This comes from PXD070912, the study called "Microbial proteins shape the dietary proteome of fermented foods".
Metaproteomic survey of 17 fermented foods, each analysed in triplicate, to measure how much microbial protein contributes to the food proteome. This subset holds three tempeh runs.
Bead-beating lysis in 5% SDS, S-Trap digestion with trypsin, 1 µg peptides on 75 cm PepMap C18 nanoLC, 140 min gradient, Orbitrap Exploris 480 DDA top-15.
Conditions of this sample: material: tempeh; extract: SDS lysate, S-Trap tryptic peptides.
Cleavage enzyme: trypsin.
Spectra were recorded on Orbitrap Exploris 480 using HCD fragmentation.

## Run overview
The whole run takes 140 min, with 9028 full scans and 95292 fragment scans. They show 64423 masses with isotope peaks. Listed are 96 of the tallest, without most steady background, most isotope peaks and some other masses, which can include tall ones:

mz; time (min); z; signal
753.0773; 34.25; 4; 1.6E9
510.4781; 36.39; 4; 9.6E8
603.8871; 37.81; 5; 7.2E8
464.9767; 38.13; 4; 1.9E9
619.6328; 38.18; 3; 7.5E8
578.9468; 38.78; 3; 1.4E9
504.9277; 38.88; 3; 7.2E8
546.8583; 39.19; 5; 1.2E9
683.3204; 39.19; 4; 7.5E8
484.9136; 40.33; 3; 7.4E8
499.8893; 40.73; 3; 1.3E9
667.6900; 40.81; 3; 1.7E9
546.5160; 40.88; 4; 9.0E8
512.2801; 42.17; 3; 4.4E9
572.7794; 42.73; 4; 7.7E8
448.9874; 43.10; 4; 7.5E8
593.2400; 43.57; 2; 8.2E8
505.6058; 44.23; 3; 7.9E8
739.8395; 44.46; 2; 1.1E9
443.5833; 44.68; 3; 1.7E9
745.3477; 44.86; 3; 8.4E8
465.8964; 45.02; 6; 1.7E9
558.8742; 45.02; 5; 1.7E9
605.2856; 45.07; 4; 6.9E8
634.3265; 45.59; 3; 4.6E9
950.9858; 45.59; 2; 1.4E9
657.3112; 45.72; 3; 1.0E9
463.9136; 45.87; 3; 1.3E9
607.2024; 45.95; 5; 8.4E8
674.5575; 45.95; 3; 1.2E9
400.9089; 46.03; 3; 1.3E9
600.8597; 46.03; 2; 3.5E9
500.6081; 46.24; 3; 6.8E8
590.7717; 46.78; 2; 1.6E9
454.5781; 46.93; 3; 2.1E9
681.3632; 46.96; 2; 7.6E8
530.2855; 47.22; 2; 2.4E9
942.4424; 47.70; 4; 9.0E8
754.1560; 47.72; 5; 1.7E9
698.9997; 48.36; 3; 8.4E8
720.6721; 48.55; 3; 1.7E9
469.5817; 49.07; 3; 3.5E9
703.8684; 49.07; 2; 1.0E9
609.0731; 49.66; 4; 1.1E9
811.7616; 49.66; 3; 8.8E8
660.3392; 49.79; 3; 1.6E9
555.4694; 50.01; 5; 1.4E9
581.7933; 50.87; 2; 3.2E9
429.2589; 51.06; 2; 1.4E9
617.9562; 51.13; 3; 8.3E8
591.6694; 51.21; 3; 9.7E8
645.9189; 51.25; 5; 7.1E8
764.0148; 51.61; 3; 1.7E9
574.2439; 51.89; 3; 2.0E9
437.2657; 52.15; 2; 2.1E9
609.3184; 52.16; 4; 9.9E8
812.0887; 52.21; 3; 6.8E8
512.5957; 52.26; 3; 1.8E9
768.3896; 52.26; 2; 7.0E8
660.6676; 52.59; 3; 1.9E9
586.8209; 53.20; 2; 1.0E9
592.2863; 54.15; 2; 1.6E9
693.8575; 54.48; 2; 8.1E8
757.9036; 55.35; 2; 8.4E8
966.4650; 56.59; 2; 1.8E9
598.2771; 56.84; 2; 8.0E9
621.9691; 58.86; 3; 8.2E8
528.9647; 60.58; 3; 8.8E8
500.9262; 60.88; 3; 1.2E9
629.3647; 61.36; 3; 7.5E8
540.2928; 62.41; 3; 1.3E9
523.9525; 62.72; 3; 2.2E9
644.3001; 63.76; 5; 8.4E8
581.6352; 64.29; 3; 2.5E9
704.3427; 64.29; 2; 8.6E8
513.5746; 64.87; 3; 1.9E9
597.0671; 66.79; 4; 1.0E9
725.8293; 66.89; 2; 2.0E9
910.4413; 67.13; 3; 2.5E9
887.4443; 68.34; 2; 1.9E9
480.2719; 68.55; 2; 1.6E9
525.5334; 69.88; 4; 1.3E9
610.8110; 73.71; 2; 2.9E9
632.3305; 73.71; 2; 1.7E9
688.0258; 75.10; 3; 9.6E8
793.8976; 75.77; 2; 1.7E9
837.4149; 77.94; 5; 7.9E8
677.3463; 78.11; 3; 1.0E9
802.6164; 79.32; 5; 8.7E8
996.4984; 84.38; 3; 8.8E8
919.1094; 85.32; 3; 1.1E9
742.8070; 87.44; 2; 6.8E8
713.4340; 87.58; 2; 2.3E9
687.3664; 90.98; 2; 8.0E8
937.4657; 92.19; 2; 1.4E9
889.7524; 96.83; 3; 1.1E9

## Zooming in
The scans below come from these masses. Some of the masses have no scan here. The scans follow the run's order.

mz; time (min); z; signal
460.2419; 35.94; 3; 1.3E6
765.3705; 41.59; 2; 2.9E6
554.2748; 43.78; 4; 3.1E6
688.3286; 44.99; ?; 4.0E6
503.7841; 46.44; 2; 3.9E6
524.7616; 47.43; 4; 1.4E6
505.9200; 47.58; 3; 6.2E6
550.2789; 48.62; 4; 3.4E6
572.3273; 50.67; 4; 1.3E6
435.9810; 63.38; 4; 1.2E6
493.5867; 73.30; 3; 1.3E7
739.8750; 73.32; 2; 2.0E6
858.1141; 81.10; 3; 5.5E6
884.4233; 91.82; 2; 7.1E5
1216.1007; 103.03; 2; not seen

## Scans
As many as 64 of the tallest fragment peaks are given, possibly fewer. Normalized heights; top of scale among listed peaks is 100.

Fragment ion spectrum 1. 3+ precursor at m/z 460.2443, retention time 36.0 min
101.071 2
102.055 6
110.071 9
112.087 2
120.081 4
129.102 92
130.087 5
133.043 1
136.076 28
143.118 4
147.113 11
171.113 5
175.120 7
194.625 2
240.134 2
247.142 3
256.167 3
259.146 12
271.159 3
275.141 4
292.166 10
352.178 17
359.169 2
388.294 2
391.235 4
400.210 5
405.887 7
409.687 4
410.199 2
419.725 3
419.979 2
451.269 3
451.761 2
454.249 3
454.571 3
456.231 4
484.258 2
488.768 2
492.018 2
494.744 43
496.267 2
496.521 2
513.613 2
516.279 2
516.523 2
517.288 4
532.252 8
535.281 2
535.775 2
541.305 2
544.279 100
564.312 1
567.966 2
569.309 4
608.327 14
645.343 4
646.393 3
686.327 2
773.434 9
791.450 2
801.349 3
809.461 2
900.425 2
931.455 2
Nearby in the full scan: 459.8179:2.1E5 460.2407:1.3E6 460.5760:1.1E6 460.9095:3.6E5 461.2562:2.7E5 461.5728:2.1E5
Interpreted peaks: y1 +R = 175.12; y3++ +GR = 194.63; y4 +E = 517.29; y4++ = 259.15; y6++ +AD = 352.18; y7++ +D = 409.69; y9++ +AV = 494.74; y10++ +V = 544.28; y11++ +K = 608.33; y11+++ = 405.89; b2 +YK = 292.17; b3 +V = 391.24; y6-NH3 = 686.33; y7-NH3 = 801.35; y8-NH3 = 900.43; b2-NH3 = 275.14; int VA-CO = 143.12; int VA = 171.11; Imm-E = 102.06; Imm-R-NH3 = 112.09; Imm-Y = 136.08
Shortlist:
  YKVAVDADEGRR (confident)

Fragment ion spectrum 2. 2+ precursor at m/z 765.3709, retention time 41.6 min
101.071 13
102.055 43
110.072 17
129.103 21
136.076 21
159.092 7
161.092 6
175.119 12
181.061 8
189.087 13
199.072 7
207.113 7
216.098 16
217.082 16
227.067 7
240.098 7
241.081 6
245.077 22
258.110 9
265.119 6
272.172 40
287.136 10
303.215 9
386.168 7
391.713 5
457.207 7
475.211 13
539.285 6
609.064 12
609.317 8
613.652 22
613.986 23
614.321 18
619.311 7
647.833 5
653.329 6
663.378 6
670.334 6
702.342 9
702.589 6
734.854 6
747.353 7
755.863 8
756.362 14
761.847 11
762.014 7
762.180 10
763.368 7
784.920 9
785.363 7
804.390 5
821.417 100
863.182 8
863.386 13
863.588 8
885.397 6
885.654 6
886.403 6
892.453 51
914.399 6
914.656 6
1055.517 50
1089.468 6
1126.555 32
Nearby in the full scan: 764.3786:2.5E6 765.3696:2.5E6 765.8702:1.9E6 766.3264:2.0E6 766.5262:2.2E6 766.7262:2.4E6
Interpreted peaks: y4 = 539.29; y5 +N = 653.33; y7 +PA = 821.42; y8 +A = 892.45; y9 +Y = 1055.52; y10 +A = 1126.56; b2 +ST = 189.09; b5 +SQA = 475.21; y1-H2O = 129.10; y7-NH3 = 804.39; b3-H2O = 258.11; b4-H2O = 386.17; b5-H2O = 457.21; a2 = 161.09; precursor-H2O++ = 756.36; int SQA = 287.14; Imm-Q = 101.07; Imm-Y = 136.08
Shortlist:
  STSQAYAPANYQTK (confident)

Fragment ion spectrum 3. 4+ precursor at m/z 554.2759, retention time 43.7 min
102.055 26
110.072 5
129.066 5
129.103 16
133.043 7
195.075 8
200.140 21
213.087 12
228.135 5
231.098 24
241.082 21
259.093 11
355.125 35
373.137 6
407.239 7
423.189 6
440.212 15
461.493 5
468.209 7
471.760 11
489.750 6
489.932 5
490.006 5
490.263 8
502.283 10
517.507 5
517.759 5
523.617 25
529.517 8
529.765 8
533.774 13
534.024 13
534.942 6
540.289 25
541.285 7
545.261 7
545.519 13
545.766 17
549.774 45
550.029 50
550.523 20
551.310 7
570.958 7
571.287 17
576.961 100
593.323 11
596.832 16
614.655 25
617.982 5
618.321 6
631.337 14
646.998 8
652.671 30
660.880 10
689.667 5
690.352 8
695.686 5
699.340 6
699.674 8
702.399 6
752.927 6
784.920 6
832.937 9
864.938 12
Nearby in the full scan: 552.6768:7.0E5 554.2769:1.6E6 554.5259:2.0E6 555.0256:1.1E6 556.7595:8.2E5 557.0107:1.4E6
Interpreted peaks: y7++ = 407.24; y8++ +E = 471.76; y9++ +H = 540.29; y10++ +L = 596.83; y11++ +K = 660.88; y12+++ +M[Oxidation] = 489.93; y13++ +T = 784.92; y13+++ = 523.62; y14++ +C[Carbamidomethyl] = 864.94; y14+++ = 576.96; y15+++ +I = 614.66; y16+++ +N = 652.67; y17+++ +E = 695.69; b2 +EE = 259.09; b3 +N = 373.14; y13-CH4SO++ = 752.93; y14-CH4SO++ = 832.94; b2-H2O = 241.08; b3-H2O = 355.13; b4-H2O = 468.21; a1 = 102.06; a2 = 231.10; precursor-H2O++++ = 549.77; int NI-CO = 200.14; int NI = 228.14; Imm-H = 110.07; Imm-C(cam) = 133.04; y12+++ M+1 = 490.26; precursor-H2O++++ M+1 = 550.03
Shortlist:
  EENIC[Carbamidomethyl]TM[Oxidation]KLHENIARPSR (confident)

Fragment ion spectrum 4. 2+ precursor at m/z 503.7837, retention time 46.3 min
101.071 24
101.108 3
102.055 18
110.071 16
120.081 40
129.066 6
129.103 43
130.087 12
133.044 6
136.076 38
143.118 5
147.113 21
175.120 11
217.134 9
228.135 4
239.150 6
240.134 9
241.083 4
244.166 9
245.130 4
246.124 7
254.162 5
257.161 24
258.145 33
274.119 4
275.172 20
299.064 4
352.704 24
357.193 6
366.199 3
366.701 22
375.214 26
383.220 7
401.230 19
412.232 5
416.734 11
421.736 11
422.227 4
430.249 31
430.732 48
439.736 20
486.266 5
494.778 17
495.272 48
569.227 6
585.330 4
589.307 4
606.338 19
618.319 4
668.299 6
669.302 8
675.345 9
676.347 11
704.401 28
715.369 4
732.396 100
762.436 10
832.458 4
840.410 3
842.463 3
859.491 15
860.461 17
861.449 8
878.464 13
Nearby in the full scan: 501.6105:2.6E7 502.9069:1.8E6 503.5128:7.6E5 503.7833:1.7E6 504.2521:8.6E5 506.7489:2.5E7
Interpreted peaks: y1 +K = 147.11; y2 +Q = 275.17; y3 +H = 412.23; y5 +PP = 606.34; y6 +R = 762.44; y7 +P = 859.49; y7++ = 430.25; b2 +FP = 245.13; b3 +R = 401.23; b6 +PPH = 732.40; b6++ = 366.70; b7 +Q = 860.46; b7++ = 430.73; y1-H2O = 129.10; y1-NH3 = 130.09; y2-H2O = 257.16; y2-NH3 = 258.15; y5-NH3 = 589.31; y7-NH3 = 842.46; y7-NH3++ = 421.74; b3-H2O = 383.22; b6-NH3 = 715.37; a2 = 217.13; a6 = 704.40; a7 = 832.46; precursor-H2O++ = 494.78; precursor-NH3++ = 495.27; int PR = 254.16; int PRPPH = 585.33; Imm-Q = 101.07; Imm-K = 101.11; Imm-H = 110.07; Imm-F = 120.08
Shortlist:
  FPRPPHQK (confident)

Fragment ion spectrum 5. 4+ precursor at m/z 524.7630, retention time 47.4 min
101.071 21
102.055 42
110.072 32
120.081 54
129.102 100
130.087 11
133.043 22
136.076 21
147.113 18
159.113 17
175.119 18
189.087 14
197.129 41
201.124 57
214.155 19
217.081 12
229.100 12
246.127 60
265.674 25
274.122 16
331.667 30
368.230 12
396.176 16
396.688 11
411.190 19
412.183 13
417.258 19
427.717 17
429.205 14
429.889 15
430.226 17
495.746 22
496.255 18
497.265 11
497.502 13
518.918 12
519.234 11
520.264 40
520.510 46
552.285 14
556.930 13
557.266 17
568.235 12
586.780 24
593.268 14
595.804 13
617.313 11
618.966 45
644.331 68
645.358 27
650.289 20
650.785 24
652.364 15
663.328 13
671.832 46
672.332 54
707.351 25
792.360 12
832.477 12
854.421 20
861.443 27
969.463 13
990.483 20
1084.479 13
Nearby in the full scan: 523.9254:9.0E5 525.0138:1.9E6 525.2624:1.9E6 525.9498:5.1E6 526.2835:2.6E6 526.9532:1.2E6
Interpreted peaks: y1 +R = 175.12; y3 +KN = 417.26; y4++ +I = 265.67; y7 +SED = 861.44; y8 +E = 990.48; y8++ = 495.75; y9++ +I = 552.29; y10++ +S = 595.80; y11++ +P = 644.33; y11+++ = 429.89; y14+++ +DHE = 556.93; y16+++ +SV = 618.97; b6-H2O++ = 331.67; b7-NH3 = 792.36; a1 = 101.07; a2 = 214.16; precursor-H2O++++ = 520.26; precursor-NH3++++ = 520.51; Imm-E = 102.06; Imm-H = 110.07; y11+++ M+1 = 430.23; y14+++ M+1 = 557.27
Shortlist:
  QLSVDHEPSIESEDIKNR (confident)

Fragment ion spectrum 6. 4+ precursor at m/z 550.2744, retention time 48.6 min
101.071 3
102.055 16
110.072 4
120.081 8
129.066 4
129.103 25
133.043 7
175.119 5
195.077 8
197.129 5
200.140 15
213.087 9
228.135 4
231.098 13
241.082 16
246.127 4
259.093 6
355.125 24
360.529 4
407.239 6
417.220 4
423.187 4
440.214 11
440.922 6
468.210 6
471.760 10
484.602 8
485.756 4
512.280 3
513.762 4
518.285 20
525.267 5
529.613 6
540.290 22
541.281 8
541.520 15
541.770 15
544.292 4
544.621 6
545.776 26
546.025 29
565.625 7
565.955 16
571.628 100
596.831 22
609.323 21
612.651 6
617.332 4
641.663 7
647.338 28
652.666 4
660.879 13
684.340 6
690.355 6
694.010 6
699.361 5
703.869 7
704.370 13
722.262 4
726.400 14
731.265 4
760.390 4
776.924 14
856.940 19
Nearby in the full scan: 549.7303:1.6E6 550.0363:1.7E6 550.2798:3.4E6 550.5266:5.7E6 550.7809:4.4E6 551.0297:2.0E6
Against scan 3, this peptide measures about 16.01 Da lighter. The peaks in common include that scan's b2, y7++, y8++, y9++, y10++ and y11++. Shifted by that mass, divided by the ion's charge: scan 3's y12+++ to 484.60, y13++ to 776.92, y13+++ to 518.29, y14++ to 856.94, y14+++ to 571.63.
Interpreted peaks: y1 +R = 175.12; y7++ = 407.24; y8++ +E = 471.76; y9++ +H = 540.29; y9+++ = 360.53; y10++ +L = 596.83; y11++ +K = 660.88; y11+++ = 440.92; y12++ +M = 726.40; y12+++ = 484.60; y13++ +T = 776.92; y13+++ = 518.29; y14++ +C[Carbamidomethyl] = 856.94; y14+++ = 571.63; y15+++ +I = 609.32; y16+++ +N = 647.34; y16++++ = 485.76; y17+++ +E = 690.36; b2 +EE = 259.09; b2-H2O = 241.08; b3-H2O = 355.13; b4-H2O = 468.21; a1 = 102.06; a2 = 231.10; precursor-H2O++++ = 545.78; precursor-NH3++++ = 546.03; int NI-CO = 200.14; int NI = 228.14; Imm-H = 110.07; Imm-C(cam) = 133.04
Shortlist:
  EENIC[Carbamidomethyl]TMKLHENIARPSR (confident)

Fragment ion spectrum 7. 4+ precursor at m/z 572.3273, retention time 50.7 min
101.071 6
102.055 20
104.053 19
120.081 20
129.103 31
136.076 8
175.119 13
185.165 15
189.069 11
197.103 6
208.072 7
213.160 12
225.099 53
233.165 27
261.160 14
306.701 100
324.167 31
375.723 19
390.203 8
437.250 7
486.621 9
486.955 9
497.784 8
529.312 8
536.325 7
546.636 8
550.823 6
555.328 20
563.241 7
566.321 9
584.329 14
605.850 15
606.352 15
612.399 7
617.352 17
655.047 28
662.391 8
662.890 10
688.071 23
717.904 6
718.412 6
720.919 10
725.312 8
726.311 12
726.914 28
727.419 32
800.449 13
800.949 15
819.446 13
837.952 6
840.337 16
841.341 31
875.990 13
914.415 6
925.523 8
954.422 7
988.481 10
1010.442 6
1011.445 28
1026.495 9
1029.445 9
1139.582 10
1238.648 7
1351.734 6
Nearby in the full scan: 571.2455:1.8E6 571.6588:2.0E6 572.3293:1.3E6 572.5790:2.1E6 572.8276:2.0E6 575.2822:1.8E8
Interpreted peaks: y1 +R = 175.12; y5 = 612.40; y5++ = 306.70; y6 +D = 727.42; y15++ = 819.45; y15+++ = 546.64; y16++ +I = 875.99; y16+++ = 584.33; y17++ +V = 925.52; y17+++ = 617.35; y18+++ +I = 655.05; y19+++ +V = 688.07; b2 +SH = 225.10; b3 +V = 324.17; b4 +I = 437.25; b5 +V = 536.33; b16++ = 837.95; b11-NH3++ = 566.32; a2 = 197.10; int VI-CO = 185.17; int VI = 213.16
Shortlist:
  SHVIVIGATNRPNSIDPALRR (probable)

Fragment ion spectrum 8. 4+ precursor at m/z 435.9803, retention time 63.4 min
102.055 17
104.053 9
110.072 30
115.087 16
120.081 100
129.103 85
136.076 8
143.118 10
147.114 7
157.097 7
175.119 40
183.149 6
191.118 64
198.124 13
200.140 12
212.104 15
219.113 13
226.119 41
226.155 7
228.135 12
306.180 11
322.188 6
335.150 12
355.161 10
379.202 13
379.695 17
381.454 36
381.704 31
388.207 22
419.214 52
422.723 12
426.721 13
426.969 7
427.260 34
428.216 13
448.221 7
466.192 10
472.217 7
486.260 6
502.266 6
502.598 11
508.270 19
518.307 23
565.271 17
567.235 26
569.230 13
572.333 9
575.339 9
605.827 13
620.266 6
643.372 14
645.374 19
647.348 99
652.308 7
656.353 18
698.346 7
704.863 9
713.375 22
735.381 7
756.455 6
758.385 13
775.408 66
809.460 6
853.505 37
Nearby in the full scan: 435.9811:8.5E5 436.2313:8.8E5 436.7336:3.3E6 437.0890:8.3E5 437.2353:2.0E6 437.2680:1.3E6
Interpreted peaks: y1 +R = 175.12; y4 +HFL = 572.33; y5 +A = 643.37; y5++ = 322.19; y6 +L = 756.46; y7 +P = 853.51; y7++ = 427.26; y10++ +YGH = 605.83; y11++ +T = 656.35; y12++ +N = 713.38; y13+++ +P = 508.27; y13++++ = 381.45; b2 +AF = 219.11; y11-H2O++ = 647.35; y12-NH3++ = 704.86; a2 = 191.12; int PN = 212.10; Imm-H = 110.07; Imm-F = 120.08; Imm-Y = 136.08; y13++++ M+1 = 381.70
Shortlist:
  AFPNTYGHPLAHFLR (confident)

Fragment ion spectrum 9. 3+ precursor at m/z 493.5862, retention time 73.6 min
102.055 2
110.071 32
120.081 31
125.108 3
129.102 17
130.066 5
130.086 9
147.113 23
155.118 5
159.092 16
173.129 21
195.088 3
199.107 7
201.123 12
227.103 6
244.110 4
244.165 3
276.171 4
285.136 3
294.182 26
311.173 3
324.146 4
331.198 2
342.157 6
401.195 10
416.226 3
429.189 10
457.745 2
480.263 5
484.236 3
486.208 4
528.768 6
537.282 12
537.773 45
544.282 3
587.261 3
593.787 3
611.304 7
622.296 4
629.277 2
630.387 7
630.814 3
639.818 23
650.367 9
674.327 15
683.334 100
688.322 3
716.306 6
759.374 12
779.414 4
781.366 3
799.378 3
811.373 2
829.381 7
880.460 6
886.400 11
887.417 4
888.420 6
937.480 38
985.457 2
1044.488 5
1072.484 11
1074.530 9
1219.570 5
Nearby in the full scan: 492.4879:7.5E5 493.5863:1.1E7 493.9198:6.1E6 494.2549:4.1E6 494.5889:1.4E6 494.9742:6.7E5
Interpreted peaks: y1 +K = 147.11; y2 +F = 294.18; y3 +W = 480.26; y4 +G = 537.28; y5 +L = 650.37; y6 +E = 779.41; y7 +T = 880.46; y8 +G = 937.48; y9 +H = 1074.53; y9++ = 537.77; y10++ +F = 611.30; y11++ +G = 639.82; y12++ +S = 683.33; b2 +LS = 201.12; b8 = 829.38; y1-H2O = 129.10; y1-NH3 = 130.09; y2-H2O = 276.17; y9-H2O++ = 528.77; y11-H2O++ = 630.81; y12-H2O++ = 674.33; b8-H2O = 811.37; a2 = 173.13; int HG = 195.09; int GW = 244.11; int FH = 285.14; int GFH = 342.16; int SGFH = 429.19; Imm-E = 102.06; Imm-H = 110.07; Imm-F = 120.08; Imm-W = 159.09
Shortlist:
  LSGFHGTELGWFK (confident)

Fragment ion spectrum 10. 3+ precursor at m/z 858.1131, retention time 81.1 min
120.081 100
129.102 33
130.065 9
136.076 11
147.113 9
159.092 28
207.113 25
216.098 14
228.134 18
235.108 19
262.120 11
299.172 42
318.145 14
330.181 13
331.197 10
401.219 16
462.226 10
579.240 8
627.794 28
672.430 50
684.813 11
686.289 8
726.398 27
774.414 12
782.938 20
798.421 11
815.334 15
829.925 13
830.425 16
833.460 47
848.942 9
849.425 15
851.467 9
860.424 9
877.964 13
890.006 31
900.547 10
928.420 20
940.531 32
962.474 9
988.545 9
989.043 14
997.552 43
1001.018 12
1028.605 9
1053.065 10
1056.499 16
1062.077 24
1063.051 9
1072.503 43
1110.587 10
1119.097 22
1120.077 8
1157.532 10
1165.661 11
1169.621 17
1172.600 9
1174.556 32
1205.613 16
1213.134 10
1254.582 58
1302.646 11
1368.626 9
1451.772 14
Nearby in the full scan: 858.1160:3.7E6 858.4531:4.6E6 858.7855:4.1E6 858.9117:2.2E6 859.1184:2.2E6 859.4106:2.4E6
Interpreted peaks: y1 +K = 147.11; y6 = 672.43; y8 +LD = 900.55; y9 +Q = 1028.61; y10 +H = 1165.66; y13 +GTQ = 1451.77; y13++ = 726.40; y14++ +L = 782.94; y15++ +T = 833.46; y16++ +L = 890.01; y17++ +T = 940.53; y18++ +N = 997.55; y19++ +E = 1062.08; y20++ +N = 1119.10; y21++ +T = 1169.62; y22++ +S = 1213.13; b2 +FS = 235.11; b5 +TNE = 579.24; y1-H2O = 129.10; y18-H2O++ = 988.55; y18-NH3++ = 989.04; y19-H2O++ = 1053.07; y20-NH3++ = 1110.59; b3-H2O = 318.15; a2 = 207.11; int TN = 216.10; Imm-F = 120.08
Shortlist:
  FSTNENTLTLGTQHQLDPLTTLK (confident)
Likely co-fragmented peptide: LSFNPTQLEEQC[Carbamidomethyl]HI [z=2] - y6 = 815.33; y7 = 928.42; y9 = 1157.53; y10 = 1254.58; y11 = 1368.63

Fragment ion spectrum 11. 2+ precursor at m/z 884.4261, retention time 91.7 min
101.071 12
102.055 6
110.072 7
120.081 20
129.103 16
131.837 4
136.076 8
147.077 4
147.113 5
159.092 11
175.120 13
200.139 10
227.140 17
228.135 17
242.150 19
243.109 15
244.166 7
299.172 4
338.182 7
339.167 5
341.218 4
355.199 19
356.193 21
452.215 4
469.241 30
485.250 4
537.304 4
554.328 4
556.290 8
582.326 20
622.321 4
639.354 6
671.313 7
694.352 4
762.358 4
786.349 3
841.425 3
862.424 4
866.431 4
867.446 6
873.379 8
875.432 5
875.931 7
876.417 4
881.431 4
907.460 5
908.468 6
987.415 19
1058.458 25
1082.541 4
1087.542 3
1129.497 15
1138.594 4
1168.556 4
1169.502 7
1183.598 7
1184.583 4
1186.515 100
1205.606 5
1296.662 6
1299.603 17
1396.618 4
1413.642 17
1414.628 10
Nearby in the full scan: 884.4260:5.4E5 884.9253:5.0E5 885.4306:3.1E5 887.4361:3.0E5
Interpreted peaks: y1 +R = 175.12; y2 +Y = 338.18; y3 +F = 485.25; y4 +A = 556.29; y5 +D = 671.31; y6 +D = 786.35; y7 +S = 873.38; y8 +N = 987.42; y9 +A = 1058.46; y10 +A = 1129.50; y11 +G = 1186.52; y12 +I = 1299.60; y13 +N = 1413.64; b2 +[Acetyl]-AL = 227.14; b3 +Q = 355.20; b4 +N = 469.24; b5 +I = 582.33; b6 +G = 639.35; y11-NH3 = 1169.50; y13-NH3 = 1396.62; y14-H2O++ = 762.36; b4-NH3 = 452.22; b6-NH3 = 622.32; a5 = 554.33; int NI-CO = 200.14; int NI = 228.14; int LQ = 242.15; int QN = 243.11; int LQN = 356.19; Imm-Q = 101.07; Imm-F = 120.08; Imm-Y = 136.08
Shortlist:
  [Acetyl]-ALQNIGAANSDDAFYR (probable)

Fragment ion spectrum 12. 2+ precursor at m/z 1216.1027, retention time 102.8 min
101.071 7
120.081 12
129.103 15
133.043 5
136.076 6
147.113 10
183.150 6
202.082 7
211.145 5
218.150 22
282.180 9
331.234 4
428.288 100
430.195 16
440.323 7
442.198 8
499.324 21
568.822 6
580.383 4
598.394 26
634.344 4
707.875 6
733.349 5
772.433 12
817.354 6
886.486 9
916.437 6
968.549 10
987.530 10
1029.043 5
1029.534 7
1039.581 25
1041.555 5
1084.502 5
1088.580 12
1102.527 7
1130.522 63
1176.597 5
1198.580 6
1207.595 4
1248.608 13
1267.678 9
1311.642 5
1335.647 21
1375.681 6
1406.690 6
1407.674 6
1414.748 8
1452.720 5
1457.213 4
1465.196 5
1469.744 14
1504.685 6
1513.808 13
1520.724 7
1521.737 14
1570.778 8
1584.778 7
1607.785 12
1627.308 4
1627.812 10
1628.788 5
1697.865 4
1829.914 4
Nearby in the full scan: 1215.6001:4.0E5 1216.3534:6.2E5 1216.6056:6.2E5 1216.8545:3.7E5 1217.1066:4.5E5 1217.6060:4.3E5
Interpreted peaks: y4 = 430.20; y7 +KTL = 772.43; y14 = 1469.74; y15 +D = 1584.78; y16 +I = 1697.87; b6 = 733.35; y14-NH3 = 1452.72; Imm-Q = 101.07; Imm-C(cam) = 133.04
Shortlist:
  VC[Carbamidomethyl]C[Carbamidomethyl]LSIIDPGDSDIIKTLPGEQ at M+1 (possible)

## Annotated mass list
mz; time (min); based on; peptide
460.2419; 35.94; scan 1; YKVAVDADEGRR
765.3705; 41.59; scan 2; STSQAYAPANYQTK
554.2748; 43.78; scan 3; EENIC[Carbamidomethyl]TM[Oxidation]KLHENIARPSR
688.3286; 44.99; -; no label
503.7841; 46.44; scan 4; FPRPPHQK
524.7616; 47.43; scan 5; QLSVDHEPSIESEDIKNR
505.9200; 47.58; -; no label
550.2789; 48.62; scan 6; EENIC[Carbamidomethyl]TMKLHENIARPSR
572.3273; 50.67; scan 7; SHVIVIGATNRPNSIDPALRR
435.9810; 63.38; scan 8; AFPNTYGHPLAHFLR
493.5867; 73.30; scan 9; LSGFHGTELGWFK
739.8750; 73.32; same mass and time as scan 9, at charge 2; LSGFHGTELGWFK
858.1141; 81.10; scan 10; FSTNENTLTLGTQHQLDPLTTLK
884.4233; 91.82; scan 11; [Acetyl]-ALQNIGAANSDDAFYR
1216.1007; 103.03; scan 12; VC[Carbamidomethyl]C[Carbamidomethyl]LSIIDPGDSDIIKTLPGEQ at M+1 (uncertain)